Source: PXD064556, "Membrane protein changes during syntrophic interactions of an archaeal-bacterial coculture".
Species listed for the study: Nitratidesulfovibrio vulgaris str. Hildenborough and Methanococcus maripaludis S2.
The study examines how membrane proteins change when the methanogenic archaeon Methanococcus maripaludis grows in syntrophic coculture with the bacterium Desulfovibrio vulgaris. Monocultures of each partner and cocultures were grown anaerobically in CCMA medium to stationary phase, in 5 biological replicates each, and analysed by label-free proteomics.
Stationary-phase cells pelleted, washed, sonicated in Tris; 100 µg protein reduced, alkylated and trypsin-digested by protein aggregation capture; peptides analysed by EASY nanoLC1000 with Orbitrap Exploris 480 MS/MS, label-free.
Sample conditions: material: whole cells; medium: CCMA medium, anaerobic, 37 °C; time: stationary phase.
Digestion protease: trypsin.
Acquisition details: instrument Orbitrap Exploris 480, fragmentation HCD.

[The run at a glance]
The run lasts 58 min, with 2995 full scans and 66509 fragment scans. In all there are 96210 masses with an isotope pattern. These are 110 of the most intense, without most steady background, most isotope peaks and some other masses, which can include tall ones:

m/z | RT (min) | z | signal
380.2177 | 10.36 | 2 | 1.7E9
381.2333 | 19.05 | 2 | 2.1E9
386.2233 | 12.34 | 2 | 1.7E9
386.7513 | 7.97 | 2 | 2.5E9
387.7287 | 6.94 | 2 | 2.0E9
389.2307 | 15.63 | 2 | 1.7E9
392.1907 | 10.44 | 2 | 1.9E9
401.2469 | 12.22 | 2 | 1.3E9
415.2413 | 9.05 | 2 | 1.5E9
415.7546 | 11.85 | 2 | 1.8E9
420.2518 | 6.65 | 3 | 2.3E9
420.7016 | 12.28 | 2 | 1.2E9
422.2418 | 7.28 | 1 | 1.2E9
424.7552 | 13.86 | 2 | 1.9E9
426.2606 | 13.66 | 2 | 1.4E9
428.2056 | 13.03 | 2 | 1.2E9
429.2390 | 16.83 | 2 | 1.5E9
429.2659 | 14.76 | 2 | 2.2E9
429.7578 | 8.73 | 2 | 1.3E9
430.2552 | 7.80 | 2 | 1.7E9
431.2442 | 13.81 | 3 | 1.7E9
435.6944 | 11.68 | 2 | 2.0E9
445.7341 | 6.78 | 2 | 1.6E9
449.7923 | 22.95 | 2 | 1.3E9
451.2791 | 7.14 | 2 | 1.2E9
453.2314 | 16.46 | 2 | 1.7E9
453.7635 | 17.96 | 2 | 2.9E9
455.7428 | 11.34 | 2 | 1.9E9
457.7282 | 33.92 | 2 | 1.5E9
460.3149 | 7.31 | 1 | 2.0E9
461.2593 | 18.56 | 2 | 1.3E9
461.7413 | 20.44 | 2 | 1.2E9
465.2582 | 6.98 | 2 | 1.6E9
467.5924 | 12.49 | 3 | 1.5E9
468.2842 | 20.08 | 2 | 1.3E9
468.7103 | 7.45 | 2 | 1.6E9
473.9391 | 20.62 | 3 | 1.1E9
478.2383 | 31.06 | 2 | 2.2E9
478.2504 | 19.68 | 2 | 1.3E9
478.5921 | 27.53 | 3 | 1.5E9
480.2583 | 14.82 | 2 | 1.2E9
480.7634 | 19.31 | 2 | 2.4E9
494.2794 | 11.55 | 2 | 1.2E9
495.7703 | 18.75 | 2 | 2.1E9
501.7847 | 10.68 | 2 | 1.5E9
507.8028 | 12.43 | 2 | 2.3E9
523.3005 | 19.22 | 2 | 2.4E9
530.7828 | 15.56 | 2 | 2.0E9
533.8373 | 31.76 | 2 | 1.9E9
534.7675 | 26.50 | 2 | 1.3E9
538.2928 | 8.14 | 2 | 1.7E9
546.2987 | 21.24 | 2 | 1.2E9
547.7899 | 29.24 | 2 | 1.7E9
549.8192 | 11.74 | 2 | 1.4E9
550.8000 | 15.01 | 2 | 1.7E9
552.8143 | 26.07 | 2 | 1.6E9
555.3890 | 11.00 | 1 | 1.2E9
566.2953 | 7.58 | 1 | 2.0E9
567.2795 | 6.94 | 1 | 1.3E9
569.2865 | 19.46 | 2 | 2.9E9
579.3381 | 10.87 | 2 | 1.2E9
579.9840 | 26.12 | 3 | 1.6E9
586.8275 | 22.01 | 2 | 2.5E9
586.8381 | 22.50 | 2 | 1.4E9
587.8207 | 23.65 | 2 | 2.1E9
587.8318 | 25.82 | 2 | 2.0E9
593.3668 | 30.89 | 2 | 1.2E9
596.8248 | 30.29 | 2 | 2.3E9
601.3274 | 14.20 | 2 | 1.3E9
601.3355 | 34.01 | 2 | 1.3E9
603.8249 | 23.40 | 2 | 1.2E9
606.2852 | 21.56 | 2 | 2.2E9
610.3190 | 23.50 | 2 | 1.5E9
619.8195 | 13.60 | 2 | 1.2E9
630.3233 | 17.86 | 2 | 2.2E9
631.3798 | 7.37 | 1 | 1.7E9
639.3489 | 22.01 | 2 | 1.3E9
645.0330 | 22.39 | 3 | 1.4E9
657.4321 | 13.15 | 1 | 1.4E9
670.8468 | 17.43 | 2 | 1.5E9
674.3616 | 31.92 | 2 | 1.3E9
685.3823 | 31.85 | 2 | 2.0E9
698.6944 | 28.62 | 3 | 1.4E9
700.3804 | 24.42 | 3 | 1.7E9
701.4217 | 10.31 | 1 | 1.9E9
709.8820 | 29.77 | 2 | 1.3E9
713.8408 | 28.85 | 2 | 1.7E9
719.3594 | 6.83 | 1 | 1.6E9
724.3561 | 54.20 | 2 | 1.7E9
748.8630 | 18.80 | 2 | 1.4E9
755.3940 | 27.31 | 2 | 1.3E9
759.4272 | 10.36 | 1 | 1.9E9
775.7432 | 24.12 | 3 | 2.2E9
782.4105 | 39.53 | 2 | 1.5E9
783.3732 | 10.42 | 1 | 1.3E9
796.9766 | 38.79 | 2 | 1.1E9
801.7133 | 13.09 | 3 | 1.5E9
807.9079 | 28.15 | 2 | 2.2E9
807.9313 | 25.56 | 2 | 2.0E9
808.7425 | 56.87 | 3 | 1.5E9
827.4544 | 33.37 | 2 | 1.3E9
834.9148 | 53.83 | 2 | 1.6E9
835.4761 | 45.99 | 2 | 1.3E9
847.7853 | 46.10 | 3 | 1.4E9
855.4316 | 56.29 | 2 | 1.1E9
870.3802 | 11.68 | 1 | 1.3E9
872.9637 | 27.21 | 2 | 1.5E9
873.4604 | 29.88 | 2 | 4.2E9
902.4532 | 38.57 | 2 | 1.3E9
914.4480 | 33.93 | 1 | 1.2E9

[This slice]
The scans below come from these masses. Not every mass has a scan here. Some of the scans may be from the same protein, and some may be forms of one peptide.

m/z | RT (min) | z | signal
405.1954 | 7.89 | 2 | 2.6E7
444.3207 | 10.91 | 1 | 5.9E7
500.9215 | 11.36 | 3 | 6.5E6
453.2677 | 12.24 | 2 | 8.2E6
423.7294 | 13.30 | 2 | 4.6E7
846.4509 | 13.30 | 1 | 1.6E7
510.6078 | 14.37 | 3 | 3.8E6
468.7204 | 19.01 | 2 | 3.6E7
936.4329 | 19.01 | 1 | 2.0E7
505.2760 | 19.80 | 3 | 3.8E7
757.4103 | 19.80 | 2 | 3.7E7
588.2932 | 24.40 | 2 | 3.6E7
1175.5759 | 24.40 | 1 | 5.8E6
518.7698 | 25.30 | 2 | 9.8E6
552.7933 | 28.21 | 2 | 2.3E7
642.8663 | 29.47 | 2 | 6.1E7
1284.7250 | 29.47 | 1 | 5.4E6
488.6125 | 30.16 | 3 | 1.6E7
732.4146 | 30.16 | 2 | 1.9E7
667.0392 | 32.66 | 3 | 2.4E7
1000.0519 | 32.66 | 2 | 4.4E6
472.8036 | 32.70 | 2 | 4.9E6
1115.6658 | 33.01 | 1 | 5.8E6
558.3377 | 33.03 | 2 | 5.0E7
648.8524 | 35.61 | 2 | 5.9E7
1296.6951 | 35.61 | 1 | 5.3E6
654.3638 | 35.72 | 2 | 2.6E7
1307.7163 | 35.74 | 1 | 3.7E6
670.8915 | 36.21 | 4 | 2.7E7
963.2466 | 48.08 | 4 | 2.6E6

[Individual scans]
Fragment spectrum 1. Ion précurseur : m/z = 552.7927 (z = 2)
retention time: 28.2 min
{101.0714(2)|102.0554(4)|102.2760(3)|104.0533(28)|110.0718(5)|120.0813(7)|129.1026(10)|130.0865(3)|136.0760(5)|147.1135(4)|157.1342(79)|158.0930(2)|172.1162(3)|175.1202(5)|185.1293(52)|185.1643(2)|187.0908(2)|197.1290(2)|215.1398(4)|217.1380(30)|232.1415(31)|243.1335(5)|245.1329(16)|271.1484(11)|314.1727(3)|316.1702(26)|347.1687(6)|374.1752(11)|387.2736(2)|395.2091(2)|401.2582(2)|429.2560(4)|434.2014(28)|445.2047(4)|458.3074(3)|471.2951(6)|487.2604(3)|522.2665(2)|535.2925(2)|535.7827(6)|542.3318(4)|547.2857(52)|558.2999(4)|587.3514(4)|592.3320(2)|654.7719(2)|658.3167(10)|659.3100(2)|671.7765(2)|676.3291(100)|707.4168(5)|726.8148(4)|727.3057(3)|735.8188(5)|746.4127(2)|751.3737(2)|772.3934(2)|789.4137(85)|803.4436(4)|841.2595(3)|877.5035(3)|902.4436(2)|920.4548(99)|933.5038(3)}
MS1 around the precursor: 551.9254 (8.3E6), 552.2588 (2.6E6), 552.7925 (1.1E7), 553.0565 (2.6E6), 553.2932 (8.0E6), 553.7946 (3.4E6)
Assignments:
ion	m/z
y1	175.1202
y2	232.1415
y3	347.1687
y4	434.2014
y5	547.2857
y6	676.3291
y7	789.4137
y7^2	395.2091
y8	920.4548
b2	185.1293
b3	316.1702
b4	429.2560
b5	558.2999
y1-NH3	158.0930
y6-H2O	658.3167
y7-NH3	772.3934
y8-H2O	902.4436
a2	157.1342
a4	401.2582
LE-CO internal	215.1398
IM-CO internal	217.1380
LE internal	243.1335
IM internal	245.1329
MLE internal	374.1752
IMLE internal	487.2604
E immonium	102.0554
M immonium	104.0533
Best hit: AIMLELSDGR, very high
From: histidine kinase (DVU_0013, Q72G47, Nitratidesulfovibrio vulgaris)

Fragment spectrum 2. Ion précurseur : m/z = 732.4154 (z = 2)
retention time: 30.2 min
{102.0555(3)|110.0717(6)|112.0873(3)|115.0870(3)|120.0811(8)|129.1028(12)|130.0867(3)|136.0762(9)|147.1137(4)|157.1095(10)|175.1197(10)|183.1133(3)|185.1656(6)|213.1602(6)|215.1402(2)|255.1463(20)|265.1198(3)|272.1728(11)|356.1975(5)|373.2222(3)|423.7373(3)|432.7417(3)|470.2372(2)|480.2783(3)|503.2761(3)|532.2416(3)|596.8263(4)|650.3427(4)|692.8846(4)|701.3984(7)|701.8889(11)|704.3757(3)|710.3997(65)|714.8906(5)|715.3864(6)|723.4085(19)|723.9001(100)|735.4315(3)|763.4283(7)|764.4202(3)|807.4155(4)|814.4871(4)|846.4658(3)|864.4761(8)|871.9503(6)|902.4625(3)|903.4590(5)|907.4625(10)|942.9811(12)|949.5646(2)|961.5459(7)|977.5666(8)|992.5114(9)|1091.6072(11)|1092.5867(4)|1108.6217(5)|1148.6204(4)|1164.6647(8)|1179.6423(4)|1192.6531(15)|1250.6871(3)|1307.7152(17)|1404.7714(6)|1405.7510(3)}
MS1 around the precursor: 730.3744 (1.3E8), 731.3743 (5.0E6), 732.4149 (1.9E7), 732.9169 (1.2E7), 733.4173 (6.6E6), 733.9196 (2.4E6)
Assignments:
ion	m/z
y1	175.1197
y2	272.1728
y3	373.2222
y6	701.3984
y7	814.4871
y8	961.5459
y9	1108.6217
y10	1179.6423
y11	1250.6871
y12	1307.7152
b5	503.2761
b6	650.3427
b7	763.4283
b8	864.4761
b8^2	432.7417
b9	977.5666
b10	1091.6072
b11	1192.6531
b11^2	596.8263
y1-H2O	157.1095
y2-NH3	255.1463
y4-NH3	470.2372
b8-H2O	846.4658
b8-H2O^2	423.7373
b9-H2O^2	480.2783
a7	735.4315
a9	949.5646
a11	1164.6647
precursor-H2O^2	723.4085
precursor-NH3^2	723.9001
IT internal	215.1402
R-NH3 immonium	112.0873
F immonium	120.0811
Best hit: RGAAFFITLNTPR, very high
From: histidine kinase (DVU_0013, Q72G47, Nitratidesulfovibrio vulgaris)

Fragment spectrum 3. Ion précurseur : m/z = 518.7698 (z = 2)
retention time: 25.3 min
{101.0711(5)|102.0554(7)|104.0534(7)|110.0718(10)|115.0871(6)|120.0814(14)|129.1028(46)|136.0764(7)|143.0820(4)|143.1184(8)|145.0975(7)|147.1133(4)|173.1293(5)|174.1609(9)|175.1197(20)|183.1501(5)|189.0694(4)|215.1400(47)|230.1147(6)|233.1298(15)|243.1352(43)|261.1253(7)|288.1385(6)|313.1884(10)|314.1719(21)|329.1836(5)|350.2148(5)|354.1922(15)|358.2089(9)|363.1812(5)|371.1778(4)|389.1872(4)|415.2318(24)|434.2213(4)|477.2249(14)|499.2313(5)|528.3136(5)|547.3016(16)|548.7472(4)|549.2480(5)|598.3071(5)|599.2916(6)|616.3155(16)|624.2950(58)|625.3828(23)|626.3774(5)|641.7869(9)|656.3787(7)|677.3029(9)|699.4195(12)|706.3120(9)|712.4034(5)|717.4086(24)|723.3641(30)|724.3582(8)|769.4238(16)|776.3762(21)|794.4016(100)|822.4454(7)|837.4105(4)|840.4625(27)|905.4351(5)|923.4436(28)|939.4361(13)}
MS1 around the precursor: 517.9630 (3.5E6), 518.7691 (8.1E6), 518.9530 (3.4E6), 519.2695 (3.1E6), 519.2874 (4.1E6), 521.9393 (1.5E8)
Assignments:
ion	m/z
y1	175.1197
y3	363.1812
y4	477.2249
y5	624.2950
y6	723.3641
y7	794.4016
y8	923.4436
b2	243.1352
b3	314.1719
y7-NH3^2	389.1872
y8-H2O	905.4351
a2	215.1400
E immonium	102.0554
M immonium	104.0534
F immonium	120.0814
Best hit: LEAVFNGMR, very high
From: histidine kinase (DVU_0013, Q72G47, Nitratidesulfovibrio vulgaris)
Probably co-isolated: MGVTQVVAGSPIGPNK, 3+, precursor 518.95. Ions: y1 147.1133, b2 189.0694, b3 288.1385, y3 358.2089, y4 415.2318, y5 528.3136, b6 616.3155, y7 712.4034, y8 769.4238, y9 840.4625

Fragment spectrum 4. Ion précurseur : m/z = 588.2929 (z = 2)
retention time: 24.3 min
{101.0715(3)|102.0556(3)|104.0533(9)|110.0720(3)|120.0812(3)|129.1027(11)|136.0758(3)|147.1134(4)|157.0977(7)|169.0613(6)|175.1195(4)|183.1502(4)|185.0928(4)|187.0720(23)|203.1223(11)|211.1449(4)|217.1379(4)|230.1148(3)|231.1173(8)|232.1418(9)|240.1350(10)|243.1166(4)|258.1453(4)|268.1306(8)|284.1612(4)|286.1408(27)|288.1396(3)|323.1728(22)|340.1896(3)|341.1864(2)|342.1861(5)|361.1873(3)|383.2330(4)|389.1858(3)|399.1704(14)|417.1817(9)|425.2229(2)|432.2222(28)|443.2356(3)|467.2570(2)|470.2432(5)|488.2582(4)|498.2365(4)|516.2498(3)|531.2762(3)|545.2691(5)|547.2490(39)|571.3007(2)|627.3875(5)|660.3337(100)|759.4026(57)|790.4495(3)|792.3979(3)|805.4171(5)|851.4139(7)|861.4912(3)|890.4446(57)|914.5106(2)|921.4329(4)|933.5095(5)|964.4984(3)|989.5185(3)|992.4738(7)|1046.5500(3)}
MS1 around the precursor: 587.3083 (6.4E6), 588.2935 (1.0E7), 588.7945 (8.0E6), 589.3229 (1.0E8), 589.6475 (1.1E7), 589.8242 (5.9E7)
Assignments:
ion	m/z
y1	175.1195
y2	232.1418
y3	361.1873
y4	432.2222
y5	547.2490
y6	660.3337
y7	759.4026
y8	890.4446
y9	989.5185
b2	187.0720
b3	286.1408
b4	417.1817
b5	516.2498
b2-H2O	169.0613
b3-H2O	268.1306
b4-H2O	399.1704
b5-H2O	498.2365
a1	102.0556
a3	258.1453
a4	389.1858
a5	488.2582
GV-CO internal	129.1027
GV internal	157.0977
VM-CO internal	203.1223
VM internal	231.1173
GVM internal	288.1396
M immonium	104.0533
Best hit: EGVMVLDAEGR, very high
From: histidine kinase (DVU_0013, Q72G47, Nitratidesulfovibrio vulgaris)

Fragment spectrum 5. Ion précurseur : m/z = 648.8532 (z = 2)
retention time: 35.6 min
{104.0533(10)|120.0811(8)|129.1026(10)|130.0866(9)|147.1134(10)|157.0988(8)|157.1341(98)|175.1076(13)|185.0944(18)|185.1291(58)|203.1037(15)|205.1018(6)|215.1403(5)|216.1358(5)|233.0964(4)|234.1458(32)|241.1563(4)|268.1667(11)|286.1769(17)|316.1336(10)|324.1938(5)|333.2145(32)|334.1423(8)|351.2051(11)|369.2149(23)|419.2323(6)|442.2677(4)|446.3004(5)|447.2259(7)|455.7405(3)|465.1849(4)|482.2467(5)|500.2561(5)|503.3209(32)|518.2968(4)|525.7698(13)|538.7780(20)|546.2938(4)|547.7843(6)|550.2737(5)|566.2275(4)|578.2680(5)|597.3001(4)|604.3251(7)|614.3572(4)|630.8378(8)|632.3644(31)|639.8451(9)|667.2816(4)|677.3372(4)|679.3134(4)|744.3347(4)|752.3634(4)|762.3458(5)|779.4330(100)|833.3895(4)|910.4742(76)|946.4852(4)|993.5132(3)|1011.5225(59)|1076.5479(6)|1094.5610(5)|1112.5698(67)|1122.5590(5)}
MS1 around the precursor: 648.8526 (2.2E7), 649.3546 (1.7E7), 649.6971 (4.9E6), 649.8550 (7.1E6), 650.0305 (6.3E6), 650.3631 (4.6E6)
Assignments:
ion	m/z
y1	147.1134
y2	234.1458
y3	333.2145
y4	446.3004
y5	503.3209
y6	632.3644
y7	779.4330
y8	910.4742
y8^2	455.7405
y9	1011.5225
y10	1112.5698
b2	185.1291
b3	286.1769
y1-H2O	129.1026
y1-NH3	130.0866
y2-H2O	216.1358
y6-H2O	614.3572
y8-NH3^2	447.2259
y9-H2O	993.5132
y10-H2O	1094.5610
y10-H2O^2	547.7843
y11-H2O^2	604.3251
b3-H2O	268.1667
b4-H2O	369.2149
b5-H2O	500.2561
b8-H2O	833.3895
a2	157.1341
precursor-H2O^2	639.8451
TT-CO internal	175.1076
TT-H2O internal	185.0944
TT internal	203.1037
TM-CO internal	205.1018
LT internal	215.1403
TM internal	233.0964
TTM-H2O internal	316.1336
TTM internal	334.1423
MFEG internal	465.1849
M immonium	104.0533
F immonium	120.0811
Best hit: ALTTMFEGIVSK, very high
From: histidine kinase (DVU_0013, Q72G47, Nitratidesulfovibrio vulgaris)

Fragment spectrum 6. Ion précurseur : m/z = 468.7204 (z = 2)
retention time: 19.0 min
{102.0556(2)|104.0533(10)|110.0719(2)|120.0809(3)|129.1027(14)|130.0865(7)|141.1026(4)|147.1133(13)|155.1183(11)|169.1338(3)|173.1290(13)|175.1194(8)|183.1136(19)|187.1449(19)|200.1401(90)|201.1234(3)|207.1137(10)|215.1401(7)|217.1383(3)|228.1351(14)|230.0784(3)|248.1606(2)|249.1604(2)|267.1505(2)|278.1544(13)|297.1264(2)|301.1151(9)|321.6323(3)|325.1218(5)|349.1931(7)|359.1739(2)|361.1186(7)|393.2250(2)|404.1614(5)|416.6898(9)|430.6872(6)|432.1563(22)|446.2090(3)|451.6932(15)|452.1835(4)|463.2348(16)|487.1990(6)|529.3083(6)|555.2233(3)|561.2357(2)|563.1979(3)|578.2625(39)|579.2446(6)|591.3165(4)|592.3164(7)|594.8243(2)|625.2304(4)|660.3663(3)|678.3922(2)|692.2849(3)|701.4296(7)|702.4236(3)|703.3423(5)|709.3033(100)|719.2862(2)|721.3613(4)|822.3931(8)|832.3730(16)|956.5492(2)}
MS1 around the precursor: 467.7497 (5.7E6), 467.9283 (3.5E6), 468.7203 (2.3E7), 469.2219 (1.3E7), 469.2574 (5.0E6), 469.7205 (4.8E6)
Assignments:
ion	m/z
y1	147.1133
y2	278.1544
y3	349.1931
y4	463.2348
y5	578.2625
y6	709.3033
y7	822.3931
b2	228.1351
b3	359.1739
y1-H2O	129.1027
y1-NH3	130.0865
y4-NH3	446.2090
y5-NH3	561.2357
a2	200.1401
DN internal	230.0784
DNA internal	301.1151
MDN internal	361.1186
MDNA internal	432.1563
M immonium	104.0533
Best hit: NLMDNAMK, very high
From: histidine kinase (DVU_0013, Q72G47, Nitratidesulfovibrio vulgaris)

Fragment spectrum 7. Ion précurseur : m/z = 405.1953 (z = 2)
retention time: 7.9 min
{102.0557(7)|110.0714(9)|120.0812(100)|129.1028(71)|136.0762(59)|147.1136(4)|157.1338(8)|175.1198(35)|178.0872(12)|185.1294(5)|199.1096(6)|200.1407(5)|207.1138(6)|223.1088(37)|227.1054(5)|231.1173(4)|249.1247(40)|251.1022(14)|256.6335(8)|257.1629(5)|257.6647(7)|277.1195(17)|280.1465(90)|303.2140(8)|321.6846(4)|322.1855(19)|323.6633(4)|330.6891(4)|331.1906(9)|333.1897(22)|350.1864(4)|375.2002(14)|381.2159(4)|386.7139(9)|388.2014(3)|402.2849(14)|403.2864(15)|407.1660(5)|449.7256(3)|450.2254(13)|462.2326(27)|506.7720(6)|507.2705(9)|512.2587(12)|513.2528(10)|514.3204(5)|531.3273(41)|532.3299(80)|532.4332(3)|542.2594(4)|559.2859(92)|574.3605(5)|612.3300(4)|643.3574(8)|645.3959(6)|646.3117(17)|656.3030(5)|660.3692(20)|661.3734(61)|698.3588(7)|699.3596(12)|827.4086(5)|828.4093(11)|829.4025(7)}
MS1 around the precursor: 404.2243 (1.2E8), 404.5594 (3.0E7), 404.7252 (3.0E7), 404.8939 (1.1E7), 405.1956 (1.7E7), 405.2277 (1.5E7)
Assignments:
ion	m/z
y1	175.1198
y3	333.1897
y4	462.2326
y5	559.2859
y5^2	280.1465
y6	646.3117
y6^2	323.6633
b2	251.1022
y5-NH3	542.2594
a2	223.1088
E immonium	102.0557
Y immonium	136.0762
Best hit: YSPEGTR, moderate
From: histidine kinase (DVU_0013, Q72G47, Nitratidesulfovibrio vulgaris), if the peptide is right
Probably co-isolated: AKLAESVHAER, 3+, precursor 404.22. Ions: b2 200.1407, y3 375.2002, y4 512.2587, y6 698.3588, y7 827.4086

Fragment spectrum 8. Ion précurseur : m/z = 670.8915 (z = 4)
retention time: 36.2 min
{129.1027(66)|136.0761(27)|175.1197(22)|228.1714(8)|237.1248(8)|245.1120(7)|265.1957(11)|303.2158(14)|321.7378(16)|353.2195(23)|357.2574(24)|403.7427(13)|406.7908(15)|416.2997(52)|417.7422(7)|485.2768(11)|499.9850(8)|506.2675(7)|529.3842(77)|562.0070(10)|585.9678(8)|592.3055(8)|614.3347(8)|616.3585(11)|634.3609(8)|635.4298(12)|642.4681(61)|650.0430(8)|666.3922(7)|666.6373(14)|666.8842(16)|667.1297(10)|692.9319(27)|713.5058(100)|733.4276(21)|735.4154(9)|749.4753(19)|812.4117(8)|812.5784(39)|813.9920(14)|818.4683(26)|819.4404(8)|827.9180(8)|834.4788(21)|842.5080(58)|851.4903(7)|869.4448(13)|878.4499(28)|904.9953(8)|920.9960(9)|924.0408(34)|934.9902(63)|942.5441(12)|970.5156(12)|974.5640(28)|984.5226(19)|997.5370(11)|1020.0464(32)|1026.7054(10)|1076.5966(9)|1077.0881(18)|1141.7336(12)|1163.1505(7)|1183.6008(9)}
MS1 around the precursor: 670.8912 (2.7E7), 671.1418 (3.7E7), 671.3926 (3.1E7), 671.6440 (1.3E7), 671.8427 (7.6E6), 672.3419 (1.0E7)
Assignments: none
Best hit: unknown

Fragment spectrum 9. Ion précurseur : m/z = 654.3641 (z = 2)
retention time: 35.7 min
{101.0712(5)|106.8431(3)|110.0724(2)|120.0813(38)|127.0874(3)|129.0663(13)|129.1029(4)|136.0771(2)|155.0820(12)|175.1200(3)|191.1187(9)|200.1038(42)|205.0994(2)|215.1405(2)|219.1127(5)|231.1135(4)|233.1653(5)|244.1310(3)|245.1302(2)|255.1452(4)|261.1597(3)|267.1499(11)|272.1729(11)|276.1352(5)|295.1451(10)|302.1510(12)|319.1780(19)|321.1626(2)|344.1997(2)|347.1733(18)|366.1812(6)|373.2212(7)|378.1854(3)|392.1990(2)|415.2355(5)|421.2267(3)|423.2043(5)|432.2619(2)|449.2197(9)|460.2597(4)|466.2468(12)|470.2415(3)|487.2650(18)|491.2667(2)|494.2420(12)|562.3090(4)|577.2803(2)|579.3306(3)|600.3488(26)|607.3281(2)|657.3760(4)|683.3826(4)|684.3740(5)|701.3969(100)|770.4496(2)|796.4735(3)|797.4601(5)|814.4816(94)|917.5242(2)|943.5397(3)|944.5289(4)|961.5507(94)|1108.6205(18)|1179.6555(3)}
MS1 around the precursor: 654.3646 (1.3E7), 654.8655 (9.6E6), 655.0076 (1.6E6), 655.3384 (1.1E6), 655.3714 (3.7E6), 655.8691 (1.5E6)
Compared with scan 2, the neutral mass is about 156.10 Da lighter. Recurring here: that scan's y1, y2, y3, y6, y7, y8, y9 and y10. Moved by the same mass: that scan's b5 to 347.1733 (b4 here), b6 to 494.2420 (b5 here), b7 to 607.3281 (b6 here).
Assignments:
ion	m/z
y1	175.1200
y2	272.1729
y3	373.2212
y4	487.2650
y5	600.3488
y6	701.3969
y7	814.4816
y8	961.5507
y9	1108.6205
y10	1179.6555
b2	129.0663
b3	200.1038
b4	347.1733
b5	494.2420
b6	607.3281
y2-NH3	255.1452
y4-NH3	470.2415
y6-H2O	683.3826
y6-NH3	684.3740
y7-H2O	796.4735
y7-NH3	797.4601
y8-H2O	943.5397
y8-NH3	944.5289
a2	101.0712
a4	319.1780
a5	466.2468
a6	579.3306
AF-CO internal	191.1187
IT internal	215.1405
AF internal	219.1127
FI-CO internal	233.1653
FI internal	261.1597
FF-CO internal	267.1499
FF internal	295.1451
AFF internal	366.1812
F immonium	120.0813
Best hit: GAAFFITLNTPR, very high
From: histidine kinase (DVU_0013, Q72G47, Nitratidesulfovibrio vulgaris)

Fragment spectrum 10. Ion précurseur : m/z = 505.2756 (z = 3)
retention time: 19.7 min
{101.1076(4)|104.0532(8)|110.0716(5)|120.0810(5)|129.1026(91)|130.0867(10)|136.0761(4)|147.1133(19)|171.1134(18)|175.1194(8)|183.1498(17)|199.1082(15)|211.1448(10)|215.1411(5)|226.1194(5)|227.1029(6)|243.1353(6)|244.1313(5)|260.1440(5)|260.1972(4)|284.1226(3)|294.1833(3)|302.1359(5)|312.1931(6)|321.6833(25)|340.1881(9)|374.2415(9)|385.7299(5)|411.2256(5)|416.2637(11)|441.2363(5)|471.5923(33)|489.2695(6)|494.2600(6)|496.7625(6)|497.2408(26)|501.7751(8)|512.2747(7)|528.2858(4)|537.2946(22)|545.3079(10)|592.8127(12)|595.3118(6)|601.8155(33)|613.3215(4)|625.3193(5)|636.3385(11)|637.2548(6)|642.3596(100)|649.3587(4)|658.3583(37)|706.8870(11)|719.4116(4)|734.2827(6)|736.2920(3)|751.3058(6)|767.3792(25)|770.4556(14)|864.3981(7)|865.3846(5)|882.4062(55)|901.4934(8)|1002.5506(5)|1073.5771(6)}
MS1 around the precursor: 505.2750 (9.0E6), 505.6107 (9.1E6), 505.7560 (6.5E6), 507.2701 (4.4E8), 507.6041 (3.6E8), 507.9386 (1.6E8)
Assignments:
ion	m/z
y1	175.1194
y3	416.2637
y4	545.3079
y5	642.3596
y5^2	321.6833
y6	770.4556
y6^2	385.7299
y7	901.4934
y8	1002.5506
y8^2	501.7751
y9	1073.5771
y9^2	537.2946
y10^2	601.8155
y11^2	658.3583
y12^2	706.8870
y12^3	471.5923
b2	199.1082
b3	312.1931
b4	441.2363
b5	512.2747
b6	613.3215
y10-H2O^2	592.8127
y11-H2O^2	649.3587
b3-H2O	294.1833
b5-H2O	494.2600
b6-H2O	595.3118
a2	171.1134
PL-CO internal	183.1498
PL internal	211.1448
LE-CO internal	215.1411
PE internal	227.1029
LE internal	243.1353
MK internal	260.1440
EAT internal	302.1359
PLE internal	340.1881
PLEA internal	411.2256
K immonium	101.1076
M immonium	104.0532
Best hit: TPLEATMKPELQR, very high
From: histidine kinase (DVU_0013, Q72G47, Nitratidesulfovibrio vulgaris)
Probably co-isolated: KDMFDNLK, 2+, precursor 505.76. Ions: y1 147.1133, b2 244.1313, y2 260.1972, y3 374.2415, y4 489.2695, y5 636.3385, b6 751.3058, y6 767.3792, b7 864.3981, y7 882.4062

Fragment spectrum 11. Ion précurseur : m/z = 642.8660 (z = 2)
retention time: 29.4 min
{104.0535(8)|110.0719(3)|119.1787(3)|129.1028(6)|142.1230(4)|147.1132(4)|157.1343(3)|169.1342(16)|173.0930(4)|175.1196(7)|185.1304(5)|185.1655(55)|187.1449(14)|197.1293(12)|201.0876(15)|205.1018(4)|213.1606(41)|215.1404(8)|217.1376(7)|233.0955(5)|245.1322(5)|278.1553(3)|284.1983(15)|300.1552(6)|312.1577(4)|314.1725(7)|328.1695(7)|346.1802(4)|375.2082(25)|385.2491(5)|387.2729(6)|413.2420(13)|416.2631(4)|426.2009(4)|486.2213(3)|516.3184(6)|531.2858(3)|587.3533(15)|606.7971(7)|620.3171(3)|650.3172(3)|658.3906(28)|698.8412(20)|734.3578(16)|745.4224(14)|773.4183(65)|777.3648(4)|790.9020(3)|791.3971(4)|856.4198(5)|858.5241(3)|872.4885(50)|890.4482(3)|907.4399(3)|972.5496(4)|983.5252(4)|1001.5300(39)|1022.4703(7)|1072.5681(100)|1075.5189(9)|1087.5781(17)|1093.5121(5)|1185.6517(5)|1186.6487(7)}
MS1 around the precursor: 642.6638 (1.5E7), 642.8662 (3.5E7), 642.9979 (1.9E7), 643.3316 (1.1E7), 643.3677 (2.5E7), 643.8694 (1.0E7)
Assignments:
ion	m/z
y1	175.1196
y3	387.2729
y4	516.3184
y5	587.3533
y6	658.3906
y7	773.4183
y8	872.4885
y9	1001.5300
y10	1072.5681
y11	1185.6517
b2	213.1606
b3	284.1983
b4	413.2420
y9-H2O	983.5252
a2	185.1655
a4	385.2491
LA-CO internal	157.1343
AE-CO internal	173.0930
LA internal	185.1304
AE internal	201.0876
AEV internal	300.1552
LAE internal	314.1725
y11+i	1186.6487
Best hit: VLAEVDAAEVLR, very high
From: histidine kinase (DVU_0013, Q72G47, Nitratidesulfovibrio vulgaris)
Probably co-isolated: ITMIAPSHGQIWTDPMK, 3+, precursor 642.66. Ions: y1 147.1132, b2 215.1404, y2 278.1553, b3 346.1802, y3 375.2082, y6 777.3648, y7 890.4482

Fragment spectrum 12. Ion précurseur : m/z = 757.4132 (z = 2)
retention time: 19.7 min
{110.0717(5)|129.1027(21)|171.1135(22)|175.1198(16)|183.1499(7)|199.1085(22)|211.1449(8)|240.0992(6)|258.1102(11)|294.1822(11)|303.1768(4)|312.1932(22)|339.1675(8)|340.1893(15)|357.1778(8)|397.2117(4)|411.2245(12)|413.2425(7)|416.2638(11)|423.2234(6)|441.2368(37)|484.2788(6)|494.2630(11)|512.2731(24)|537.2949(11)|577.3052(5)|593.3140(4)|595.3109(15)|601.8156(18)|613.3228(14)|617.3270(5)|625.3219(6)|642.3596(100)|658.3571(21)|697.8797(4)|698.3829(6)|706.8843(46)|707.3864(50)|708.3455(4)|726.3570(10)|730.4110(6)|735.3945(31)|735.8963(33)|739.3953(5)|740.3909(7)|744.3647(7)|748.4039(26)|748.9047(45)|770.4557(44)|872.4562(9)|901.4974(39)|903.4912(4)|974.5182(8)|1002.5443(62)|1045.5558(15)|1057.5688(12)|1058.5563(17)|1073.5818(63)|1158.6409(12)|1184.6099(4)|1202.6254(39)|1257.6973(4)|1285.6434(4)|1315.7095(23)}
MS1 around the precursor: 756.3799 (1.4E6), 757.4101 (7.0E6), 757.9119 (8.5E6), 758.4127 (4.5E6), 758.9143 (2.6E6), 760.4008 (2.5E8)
The same neutral mass as scan 10, at another charge and at about the same time. Shared peaks include scan 10's y6, y7, y8, y9, y9^2, y10^2, y11^2 and y12^2.
Assignments:
ion	m/z
y1	175.1198
y2	303.1768
y3	416.2638
y5	642.3596
y6	770.4557
y7	901.4974
y8	1002.5443
y9	1073.5818
y9^2	537.2949
y10	1202.6254
y10^2	601.8156
y11	1315.7095
y11^2	658.3571
y12^2	706.8843
b2	199.1085
b3	312.1932
b4	441.2368
b5	512.2731
b6	613.3228
b7	744.3647
b8	872.4562
y10-H2O	1184.6099
y12-H2O^2	697.8797
b3-H2O	294.1822
b4-H2O	423.2234
b5-H2O	494.2630
b6-H2O	595.3109
b7-H2O	726.3570
a2	171.1135
a4	413.2425
a5	484.2788
precursor-H2O^2	748.4039
PL-CO internal	183.1499
PL internal	211.1449
PLE internal	340.1893
PLEA internal	411.2245
y12-H2O^2+i	698.3829
y12^2+i	707.3864
precursor-H2O^2+i	748.9047
Best hit: TPLEATMKPELQR, very high
From: histidine kinase (DVU_0013, Q72G47, Nitratidesulfovibrio vulgaris)

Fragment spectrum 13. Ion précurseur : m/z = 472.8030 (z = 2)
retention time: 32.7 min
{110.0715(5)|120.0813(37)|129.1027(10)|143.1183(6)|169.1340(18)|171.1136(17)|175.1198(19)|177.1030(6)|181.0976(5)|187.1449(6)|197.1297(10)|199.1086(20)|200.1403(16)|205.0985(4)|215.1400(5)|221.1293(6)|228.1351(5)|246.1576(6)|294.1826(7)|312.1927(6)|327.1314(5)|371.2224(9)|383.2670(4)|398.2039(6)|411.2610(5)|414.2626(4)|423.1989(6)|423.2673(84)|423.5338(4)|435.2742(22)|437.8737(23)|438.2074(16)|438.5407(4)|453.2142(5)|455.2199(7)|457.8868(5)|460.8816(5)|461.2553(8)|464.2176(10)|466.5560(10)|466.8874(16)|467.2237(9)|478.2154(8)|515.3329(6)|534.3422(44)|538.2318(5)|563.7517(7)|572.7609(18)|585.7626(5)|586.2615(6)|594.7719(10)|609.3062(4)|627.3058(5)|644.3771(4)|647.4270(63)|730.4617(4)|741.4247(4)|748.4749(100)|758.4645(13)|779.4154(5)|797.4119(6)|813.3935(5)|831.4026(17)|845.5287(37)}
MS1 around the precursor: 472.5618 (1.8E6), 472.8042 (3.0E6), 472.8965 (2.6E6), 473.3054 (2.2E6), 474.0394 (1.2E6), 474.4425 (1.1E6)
Assignments:
ion	m/z
y1	175.1198
y3	435.2742
y4	534.3422
y5	647.4270
y6	748.4749
y7	845.5287
y7^2	423.2673
b2	197.1297
b4	411.2610
y6-H2O	730.4617
y7-H2O^2	414.2626
a2	169.1340
a4	383.2670
PT-CO internal	171.1136
PT-H2O internal	181.0976
TL-CO internal	187.1449
PT internal	199.1086
TL internal	215.1400
PTL-H2O internal	294.1826
PTL internal	312.1927
F immonium	120.0813
Best hit: VPTLVFIR, very high
From: Thioredoxin, putative (DVU_0378, Q72F37, Nitratidesulfovibrio vulgaris)

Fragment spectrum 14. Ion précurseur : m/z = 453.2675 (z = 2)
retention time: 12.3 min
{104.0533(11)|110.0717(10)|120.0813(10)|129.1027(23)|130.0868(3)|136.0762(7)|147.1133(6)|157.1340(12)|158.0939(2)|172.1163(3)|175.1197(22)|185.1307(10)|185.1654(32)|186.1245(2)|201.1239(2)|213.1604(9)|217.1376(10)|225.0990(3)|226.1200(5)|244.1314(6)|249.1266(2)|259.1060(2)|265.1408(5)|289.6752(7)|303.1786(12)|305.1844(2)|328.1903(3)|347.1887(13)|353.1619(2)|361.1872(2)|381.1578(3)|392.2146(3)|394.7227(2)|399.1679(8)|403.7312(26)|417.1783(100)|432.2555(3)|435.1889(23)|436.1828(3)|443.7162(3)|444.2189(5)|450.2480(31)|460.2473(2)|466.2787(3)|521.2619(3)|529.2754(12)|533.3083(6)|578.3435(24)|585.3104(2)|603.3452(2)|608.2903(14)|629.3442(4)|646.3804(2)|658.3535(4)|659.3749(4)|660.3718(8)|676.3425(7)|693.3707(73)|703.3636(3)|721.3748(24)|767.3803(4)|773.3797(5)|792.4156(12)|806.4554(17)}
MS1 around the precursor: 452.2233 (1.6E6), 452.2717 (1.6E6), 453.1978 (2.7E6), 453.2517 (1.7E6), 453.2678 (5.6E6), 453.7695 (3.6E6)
Assignments:
ion	m/z
y1	175.1197
y3	303.1786
y4	450.2480
y5	578.3435
y5^2	289.6752
y6	693.3707
y6^2	347.1887
y7	806.4554
y7^2	403.7312
b2	213.1604
b3	328.1903
b6	660.3718
y1-NH3	158.0939
y6-NH3	676.3425
y7-H2O^2	394.7227
a2	185.1654
DK internal	244.1314
F immonium	120.0813
Best hit: VLDKFGAR, very high
From: Thioredoxin, putative (DVU_0378, Q72F37, Nitratidesulfovibrio vulgaris)

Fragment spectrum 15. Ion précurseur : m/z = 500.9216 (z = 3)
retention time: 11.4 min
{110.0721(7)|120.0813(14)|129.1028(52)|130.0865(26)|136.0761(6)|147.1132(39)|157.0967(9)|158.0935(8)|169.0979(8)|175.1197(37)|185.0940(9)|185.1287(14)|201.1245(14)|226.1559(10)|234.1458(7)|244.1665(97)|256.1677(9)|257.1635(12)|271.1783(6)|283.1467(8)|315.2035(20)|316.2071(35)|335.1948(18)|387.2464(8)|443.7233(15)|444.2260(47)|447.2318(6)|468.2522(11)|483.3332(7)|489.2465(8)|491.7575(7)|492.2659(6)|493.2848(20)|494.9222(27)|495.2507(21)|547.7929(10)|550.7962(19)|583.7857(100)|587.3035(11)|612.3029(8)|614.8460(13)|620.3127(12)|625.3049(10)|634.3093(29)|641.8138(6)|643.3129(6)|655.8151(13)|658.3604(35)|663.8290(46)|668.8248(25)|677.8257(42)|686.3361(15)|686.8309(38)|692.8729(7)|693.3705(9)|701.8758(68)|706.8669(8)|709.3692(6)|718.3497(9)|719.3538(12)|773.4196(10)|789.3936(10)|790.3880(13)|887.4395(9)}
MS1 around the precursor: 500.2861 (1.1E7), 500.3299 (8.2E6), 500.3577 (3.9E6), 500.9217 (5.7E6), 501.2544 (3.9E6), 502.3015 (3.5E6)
Assignments:
ion	m/z
y1	147.1132
y2	234.1458
y3	335.1948
b5	709.3692
b9^2	583.7857
b10^2	634.3093
b11^2	677.8257
y1-H2O	129.1028
y1-NH3	130.0865
y10-NH3^2	587.3035
b7-NH3^2	489.2465
b10-H2O^2	625.3049
b11-H2O^2	668.8248
a2	283.1467
precursor-H2O^3	494.9222
precursor-NH3^3	495.2507
F immonium	120.0813
Y immonium	136.0761
Best hit: FYRIEREGDTSK, moderate
From: histidine kinase (DVU_0013, Q72G47, Nitratidesulfovibrio vulgaris), if the peptide is right

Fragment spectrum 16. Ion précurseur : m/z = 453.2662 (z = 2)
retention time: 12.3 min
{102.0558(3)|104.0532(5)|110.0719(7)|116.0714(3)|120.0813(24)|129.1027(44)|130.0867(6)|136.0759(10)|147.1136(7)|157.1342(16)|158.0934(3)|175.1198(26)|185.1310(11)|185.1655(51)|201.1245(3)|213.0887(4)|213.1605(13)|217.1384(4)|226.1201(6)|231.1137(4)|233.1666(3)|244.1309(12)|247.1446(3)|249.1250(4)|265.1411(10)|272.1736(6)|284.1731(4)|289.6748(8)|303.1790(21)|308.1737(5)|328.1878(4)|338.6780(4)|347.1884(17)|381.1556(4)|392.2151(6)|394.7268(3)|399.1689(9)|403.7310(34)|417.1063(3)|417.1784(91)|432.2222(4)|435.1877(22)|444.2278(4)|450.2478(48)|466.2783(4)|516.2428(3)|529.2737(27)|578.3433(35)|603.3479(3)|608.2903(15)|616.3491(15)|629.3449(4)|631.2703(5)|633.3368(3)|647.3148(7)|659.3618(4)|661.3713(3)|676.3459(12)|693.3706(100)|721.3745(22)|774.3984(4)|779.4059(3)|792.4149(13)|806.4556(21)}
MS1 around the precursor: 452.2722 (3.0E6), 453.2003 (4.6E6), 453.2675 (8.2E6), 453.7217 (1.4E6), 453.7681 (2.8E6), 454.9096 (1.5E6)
The same precursor as scan 14 and at about the same time. Recurring here: that scan's y3, y4, y5, y5^2, y6, y6^2, y7 and y7^2.
Assignments:
ion	m/z
y1	175.1198
y3	303.1790
y4	450.2478
y5	578.3433
y5^2	289.6748
y6	693.3706
y6^2	347.1884
y7	806.4556
y7^2	403.7310
b2	213.1605
b3	328.1878
b5	603.3479
y1-NH3	158.0934
y6-NH3	676.3459
y6-NH3^2	338.6780
y7-H2O^2	394.7268
a2	185.1655
DK internal	244.1309
F immonium	120.0813
Best hit: VLDKFGAR, very high
From: Thioredoxin, putative (DVU_0378, Q72F37, Nitratidesulfovibrio vulgaris)

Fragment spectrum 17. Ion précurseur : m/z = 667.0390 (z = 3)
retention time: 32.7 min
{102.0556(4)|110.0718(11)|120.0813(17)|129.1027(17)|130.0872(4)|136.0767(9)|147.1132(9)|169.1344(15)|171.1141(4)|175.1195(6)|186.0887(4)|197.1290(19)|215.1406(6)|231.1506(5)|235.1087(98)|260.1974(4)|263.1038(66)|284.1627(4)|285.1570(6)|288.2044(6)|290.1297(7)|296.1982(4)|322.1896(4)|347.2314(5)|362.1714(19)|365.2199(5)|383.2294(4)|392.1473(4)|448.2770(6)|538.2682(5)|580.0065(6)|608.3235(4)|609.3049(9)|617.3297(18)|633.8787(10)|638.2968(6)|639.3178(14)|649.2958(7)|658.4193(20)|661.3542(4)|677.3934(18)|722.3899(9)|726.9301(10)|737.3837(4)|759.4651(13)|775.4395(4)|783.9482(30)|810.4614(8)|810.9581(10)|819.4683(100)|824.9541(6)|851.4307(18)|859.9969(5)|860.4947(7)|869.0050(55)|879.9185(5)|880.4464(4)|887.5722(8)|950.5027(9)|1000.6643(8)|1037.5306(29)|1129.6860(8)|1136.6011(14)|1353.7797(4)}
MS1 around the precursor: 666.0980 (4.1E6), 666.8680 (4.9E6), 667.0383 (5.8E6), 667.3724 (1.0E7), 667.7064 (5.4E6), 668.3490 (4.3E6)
Assignments:
ion	m/z
y1	147.1132
y2	260.1974
y3	347.2314
y4	448.2770
y6	658.4193
y7	759.4651
y8	887.5722
y10	1129.6860
y11^2	633.8787
y12	1353.7797
y12^2	677.3934
y13^2	726.9301
y14^2	783.9482
y15^2	819.4683
y16^2	869.0050
b2	263.1038
b3	362.1714
y1-H2O	129.1027
y1-NH3	130.0872
y14-NH3^2	775.4395
y15-H2O^2	810.4614
y15-NH3^2	810.9581
y16-H2O^2	859.9969
y16-NH3^2	860.4947
a2	235.1087
precursor-NH3^3	661.3542
VA internal	171.1141
AN internal	186.0887
LT internal	215.1406
VAN internal	285.1570
E immonium	102.0556
H immonium	110.0718
F immonium	120.0813
Best hit: DFVANVSHELKTPLTSIK, very high
From: histidine kinase (DVU_0013, Q72G47, Nitratidesulfovibrio vulgaris)
Probably co-isolated: VPVSVEIASEFR, 2+, precursor 666.87. Ions: y1 175.1195, b2 197.1290, b3 296.1982, y2 322.1896, b4 383.2294, y4 538.2682, y5 609.3049, y6 722.3899, y7 851.4307, y8 950.5027, y9 1037.5306, y10 1136.6011

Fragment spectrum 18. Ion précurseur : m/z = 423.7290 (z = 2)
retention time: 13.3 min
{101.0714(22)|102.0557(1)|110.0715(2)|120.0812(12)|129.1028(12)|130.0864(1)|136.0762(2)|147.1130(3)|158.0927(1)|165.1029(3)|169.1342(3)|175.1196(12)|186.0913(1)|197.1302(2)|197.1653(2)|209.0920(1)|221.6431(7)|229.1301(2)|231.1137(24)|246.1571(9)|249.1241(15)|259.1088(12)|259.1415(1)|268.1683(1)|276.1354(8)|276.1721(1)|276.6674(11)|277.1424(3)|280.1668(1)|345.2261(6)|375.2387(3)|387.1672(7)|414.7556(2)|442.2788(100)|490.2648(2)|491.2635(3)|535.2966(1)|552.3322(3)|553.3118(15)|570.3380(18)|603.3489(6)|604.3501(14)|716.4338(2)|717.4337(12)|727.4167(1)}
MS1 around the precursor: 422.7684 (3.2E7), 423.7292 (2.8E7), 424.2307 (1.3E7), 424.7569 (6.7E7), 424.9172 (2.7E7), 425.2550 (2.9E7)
Assignments:
ion	m/z
y1	175.1196
y2	246.1571
y3	345.2261
y4	442.2788
y4^2	221.6431
y5	570.3380
y1-NH3	158.0927
y2-NH3	229.1301
y5-NH3	553.3118
b2-H2O	259.1088
b3-H2O	387.1672
a1	102.0557
a2	249.1241
PV-CO internal	169.1342
PV internal	197.1302
PVA internal	268.1683
FQ internal	276.1354
Q immonium	101.0714
F immonium	120.0812
Best hit: EFQPVAR, very high
From: histidine kinase (DVU_0013, Q72G47, Nitratidesulfovibrio vulgaris)

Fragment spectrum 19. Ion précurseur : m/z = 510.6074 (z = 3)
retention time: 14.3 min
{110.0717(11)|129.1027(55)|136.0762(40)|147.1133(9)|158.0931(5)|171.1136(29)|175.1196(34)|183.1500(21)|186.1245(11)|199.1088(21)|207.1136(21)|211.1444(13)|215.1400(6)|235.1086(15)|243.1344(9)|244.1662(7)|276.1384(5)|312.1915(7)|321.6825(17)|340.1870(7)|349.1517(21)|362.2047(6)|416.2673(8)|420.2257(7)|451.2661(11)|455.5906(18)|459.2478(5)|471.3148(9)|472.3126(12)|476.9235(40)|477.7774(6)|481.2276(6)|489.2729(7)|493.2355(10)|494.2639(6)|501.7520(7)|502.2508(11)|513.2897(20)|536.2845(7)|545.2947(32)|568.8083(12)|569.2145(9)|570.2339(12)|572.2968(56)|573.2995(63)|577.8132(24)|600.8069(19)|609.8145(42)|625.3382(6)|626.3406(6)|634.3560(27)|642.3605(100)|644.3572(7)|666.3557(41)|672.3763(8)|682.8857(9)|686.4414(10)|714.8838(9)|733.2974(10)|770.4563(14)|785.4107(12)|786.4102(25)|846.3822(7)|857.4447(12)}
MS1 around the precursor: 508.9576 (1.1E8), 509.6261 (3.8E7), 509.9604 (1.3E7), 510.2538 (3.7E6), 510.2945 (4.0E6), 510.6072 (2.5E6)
Compared with scan 12, this peptide measures about 15.99 Da heavier. The peaks in common include that scan's b2, b3, y1, y3, y5 and y6. Moved by the same mass, divided by the ion's charge: scan 12's y10^2 to 609.8145, y11^2 to 666.3557, y12^2 to 714.8838.
Assignments:
ion	m/z
y1	175.1196
y3	416.2673
y5	642.3605
y5^2	321.6825
y6	770.4563
y7^2	459.2478
y10^2	609.8145
y11^2	666.3557
y12^2	714.8838
y12^3	476.9235
b2	199.1088
b3	312.1915
y1-NH3	158.0931
y5-NH3	625.3382
y9-H2O^2	536.2845
y10-CH4SO^2	577.8132
y10-H2O^2	600.8069
y11-CH4SO^2	634.3560
y12-CH4SO^2	682.8857
b5-H2O	494.2639
a2	171.1136
precursor-CH4SO^3	489.2729
PLE internal	340.1870
Best hit: TPLEATM(+15.99)KPELQR, very high
From: histidine kinase (DVU_0013, Q72G47, Nitratidesulfovibrio vulgaris)

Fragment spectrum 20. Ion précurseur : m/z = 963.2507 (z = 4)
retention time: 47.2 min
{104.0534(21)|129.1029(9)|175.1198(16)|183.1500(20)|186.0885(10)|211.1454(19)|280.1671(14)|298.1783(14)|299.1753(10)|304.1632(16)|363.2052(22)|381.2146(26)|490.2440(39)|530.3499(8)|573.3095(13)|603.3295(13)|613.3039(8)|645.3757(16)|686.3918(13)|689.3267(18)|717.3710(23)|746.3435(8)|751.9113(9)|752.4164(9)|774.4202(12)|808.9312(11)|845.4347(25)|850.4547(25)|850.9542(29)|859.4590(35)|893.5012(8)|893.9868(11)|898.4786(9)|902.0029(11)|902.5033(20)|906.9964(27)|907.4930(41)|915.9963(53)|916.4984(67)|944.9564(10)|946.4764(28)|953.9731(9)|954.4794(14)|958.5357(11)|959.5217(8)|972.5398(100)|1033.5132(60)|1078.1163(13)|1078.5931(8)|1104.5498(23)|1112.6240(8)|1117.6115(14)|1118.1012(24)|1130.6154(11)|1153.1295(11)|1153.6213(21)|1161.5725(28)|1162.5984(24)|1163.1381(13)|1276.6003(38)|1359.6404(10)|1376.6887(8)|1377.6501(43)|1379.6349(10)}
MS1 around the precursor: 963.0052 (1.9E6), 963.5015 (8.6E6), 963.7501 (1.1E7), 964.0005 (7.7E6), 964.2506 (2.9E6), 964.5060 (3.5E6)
Assignments: none
Best hit: none found
A peptide near this m/z would explain some peaks: RLFLDEKLDAGIMNTIIPLSTMTNGASTQNLWER, 4+, precursor 963.00. Ions: y1 175.1198, y2 304.1632, y3 490.2440, y4 603.3295, b5 645.3757, y5 717.3710, b7 902.5033, y7 946.4764, y8 1033.5132, y9 1104.5498, b9 1130.6154, y10 1161.5725

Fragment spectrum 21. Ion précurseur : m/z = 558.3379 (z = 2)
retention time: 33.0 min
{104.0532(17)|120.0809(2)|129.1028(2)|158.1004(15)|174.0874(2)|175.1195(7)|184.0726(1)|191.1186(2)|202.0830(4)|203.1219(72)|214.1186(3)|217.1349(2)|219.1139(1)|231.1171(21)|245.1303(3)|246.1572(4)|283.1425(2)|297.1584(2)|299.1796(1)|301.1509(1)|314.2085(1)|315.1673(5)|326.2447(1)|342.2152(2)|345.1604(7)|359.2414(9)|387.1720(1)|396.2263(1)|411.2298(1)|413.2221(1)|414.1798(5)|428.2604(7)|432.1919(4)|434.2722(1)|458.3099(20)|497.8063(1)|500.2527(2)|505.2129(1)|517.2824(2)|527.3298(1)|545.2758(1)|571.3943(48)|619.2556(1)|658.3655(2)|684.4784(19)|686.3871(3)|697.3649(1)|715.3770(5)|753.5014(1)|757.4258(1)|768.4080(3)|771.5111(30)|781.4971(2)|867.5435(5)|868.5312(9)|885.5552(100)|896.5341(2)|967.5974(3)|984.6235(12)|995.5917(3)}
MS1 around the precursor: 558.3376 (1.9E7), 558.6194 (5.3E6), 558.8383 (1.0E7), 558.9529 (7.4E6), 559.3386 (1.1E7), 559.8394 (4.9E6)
Assignments:
ion	m/z
y1	175.1195
y2	246.1572
y3	359.2414
y4	458.3099
y5	571.3943
y6	684.4784
y7	771.5111
y8	885.5552
y9	984.6235
b2	231.1171
b3	345.1604
b4	432.1919
b5	545.2758
b6	658.3655
b7	757.4258
y3-NH3	342.2152
y7-H2O	753.5014
y8-H2O	867.5435
y8-NH3	868.5312
y8-H2O^2	434.2722
y9-NH3	967.5974
b4-H2O	414.1798
a2	203.1219
a5	517.2824
NS-CO internal	174.0874
NS-H2O internal	184.0726
NS internal	202.0830
VN internal	214.1186
VNS-H2O internal	283.1425
NSL-H2O internal	297.1584
VNS internal	301.1509
SLL internal	314.2085
NSL internal	315.1673
LLV internal	326.2447
M immonium	104.0532
Best hit: MVNSLLVLAR, very high
From: histidine kinase (DVU_0013, Q72G47, Nitratidesulfovibrio vulgaris)

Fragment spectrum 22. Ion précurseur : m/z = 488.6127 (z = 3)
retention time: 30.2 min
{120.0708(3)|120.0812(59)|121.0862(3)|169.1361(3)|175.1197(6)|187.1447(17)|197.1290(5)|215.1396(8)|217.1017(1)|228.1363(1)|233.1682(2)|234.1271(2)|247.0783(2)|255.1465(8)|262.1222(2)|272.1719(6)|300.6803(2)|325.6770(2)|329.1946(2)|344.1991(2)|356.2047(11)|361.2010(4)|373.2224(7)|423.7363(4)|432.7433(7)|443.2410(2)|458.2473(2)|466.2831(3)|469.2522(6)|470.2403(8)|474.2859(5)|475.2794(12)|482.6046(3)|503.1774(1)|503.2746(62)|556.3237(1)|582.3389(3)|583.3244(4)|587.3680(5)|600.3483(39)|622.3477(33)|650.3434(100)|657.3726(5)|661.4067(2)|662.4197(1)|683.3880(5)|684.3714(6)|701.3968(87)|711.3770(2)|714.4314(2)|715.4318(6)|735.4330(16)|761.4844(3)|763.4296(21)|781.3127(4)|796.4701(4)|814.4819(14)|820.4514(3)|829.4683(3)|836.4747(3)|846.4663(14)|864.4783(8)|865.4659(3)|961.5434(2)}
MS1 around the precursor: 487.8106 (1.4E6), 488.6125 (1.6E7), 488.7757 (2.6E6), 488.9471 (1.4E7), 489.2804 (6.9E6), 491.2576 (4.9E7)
Same neutral mass as scan 2, in a different charge state and at about the same time. Shared peaks include scan 2's b8, b8^2, y1, y2, y3, y6, y7 and y8.
Assignments:
ion	m/z
y1	175.1197
y2	272.1719
y3	373.2224
y5	600.3483
y5^2	300.6803
y6	701.3968
y7	814.4819
y8	961.5434
b4	356.2047
b5	503.2746
b6	650.3434
b6^2	325.6770
b7	763.4296
b8	864.4783
b8^2	432.7433
y2-NH3	255.1465
y4-H2O	469.2522
y4-NH3	470.2403
y5-H2O	582.3389
y5-NH3	583.3244
y6-H2O	683.3880
y6-NH3	684.3714
y7-H2O	796.4701
b8-H2O	846.4663
b8-H2O^2	423.7363
a5	475.2794
a6	622.3477
a7	735.4330
precursor-H2O^3	482.6046
IT-CO internal	187.1447
IT-H2O internal	197.1290
IT internal	215.1396
LN internal	228.1363
F immonium	120.0812
F immonium+i	121.0862
Best hit: RGAAFFITLNTPR, very high
From: histidine kinase (DVU_0013, Q72G47, Nitratidesulfovibrio vulgaris)
Probably co-isolated: FNQLLWR, 2+, precursor 488.78. Ions: b2 262.1222, y2 361.2010, y3 474.2859, y4 587.3680, y5 715.4318, y6 829.4683

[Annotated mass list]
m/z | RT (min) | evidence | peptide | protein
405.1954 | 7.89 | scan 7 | YSPEGTR (uncertain) | histidine kinase (Q72G47), if the peptide is right
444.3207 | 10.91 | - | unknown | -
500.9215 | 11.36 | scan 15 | FYRIEREGDTSK (uncertain) | histidine kinase (Q72G47), if the peptide is right
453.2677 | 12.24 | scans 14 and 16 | VLDKFGAR | Thioredoxin, putative (Q72F37)
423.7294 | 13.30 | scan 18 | EFQPVAR | histidine kinase (Q72G47)
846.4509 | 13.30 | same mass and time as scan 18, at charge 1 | EFQPVAR | histidine kinase (Q72G47)
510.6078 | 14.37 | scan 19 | TPLEATM(+15.99)KPELQR | histidine kinase (Q72G47)
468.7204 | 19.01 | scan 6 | NLMDNAMK | histidine kinase (Q72G47)
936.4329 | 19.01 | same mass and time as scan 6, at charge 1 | NLMDNAMK | histidine kinase (Q72G47)
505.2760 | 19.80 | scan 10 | TPLEATMKPELQR | histidine kinase (Q72G47)
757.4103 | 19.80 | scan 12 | TPLEATMKPELQR | histidine kinase (Q72G47)
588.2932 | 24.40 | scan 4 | EGVMVLDAEGR | histidine kinase (Q72G47)
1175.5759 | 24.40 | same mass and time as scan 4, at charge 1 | EGVMVLDAEGR | histidine kinase (Q72G47)
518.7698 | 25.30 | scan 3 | LEAVFNGMR | histidine kinase (Q72G47)
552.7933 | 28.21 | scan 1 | AIMLELSDGR | histidine kinase (Q72G47)
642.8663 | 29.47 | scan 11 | VLAEVDAAEVLR | histidine kinase (Q72G47)
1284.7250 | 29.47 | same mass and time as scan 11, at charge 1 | VLAEVDAAEVLR | histidine kinase (Q72G47)
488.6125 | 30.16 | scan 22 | RGAAFFITLNTPR | histidine kinase (Q72G47)
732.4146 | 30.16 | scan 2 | RGAAFFITLNTPR | histidine kinase (Q72G47)
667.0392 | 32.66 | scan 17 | DFVANVSHELKTPLTSIK | histidine kinase (Q72G47)
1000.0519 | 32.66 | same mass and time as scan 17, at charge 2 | DFVANVSHELKTPLTSIK | histidine kinase (Q72G47)
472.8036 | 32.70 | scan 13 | VPTLVFIR | Thioredoxin, putative (Q72F37)
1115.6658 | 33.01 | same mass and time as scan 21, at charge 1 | MVNSLLVLAR | histidine kinase (Q72G47)
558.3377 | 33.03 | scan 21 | MVNSLLVLAR | histidine kinase (Q72G47)
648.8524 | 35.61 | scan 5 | ALTTMFEGIVSK | histidine kinase (Q72G47)
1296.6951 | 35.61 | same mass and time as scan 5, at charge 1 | ALTTMFEGIVSK | histidine kinase (Q72G47)
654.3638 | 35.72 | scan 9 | GAAFFITLNTPR | histidine kinase (Q72G47)
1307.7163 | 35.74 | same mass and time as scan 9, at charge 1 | GAAFFITLNTPR | histidine kinase (Q72G47)
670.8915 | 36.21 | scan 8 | unknown | -
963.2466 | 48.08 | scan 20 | unknown | -

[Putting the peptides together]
- Scans 1, 2, 3, 4, 5, 6, 9, 10, 11, 12, 17, 18, 19, 21 and 22: 12 peptides of histidine kinase (DVU_0013, Q72G47, Nitratidesulfovibrio vulgaris). These scans cover residues 257-276, 283-294, 298-310, 325-334, 370-387, 421-430, 439-450, 455-461, 490-497 and 584-596 of its 602 residues. Scans 7 and 15 may belong here too.
- Scans 13, 14 and 16: 2 peptides of Thioredoxin, putative (DVU_0378, Q72F37, Nitratidesulfovibrio vulgaris). These scans cover residues 40-47 and 73-80 of its 104 residues.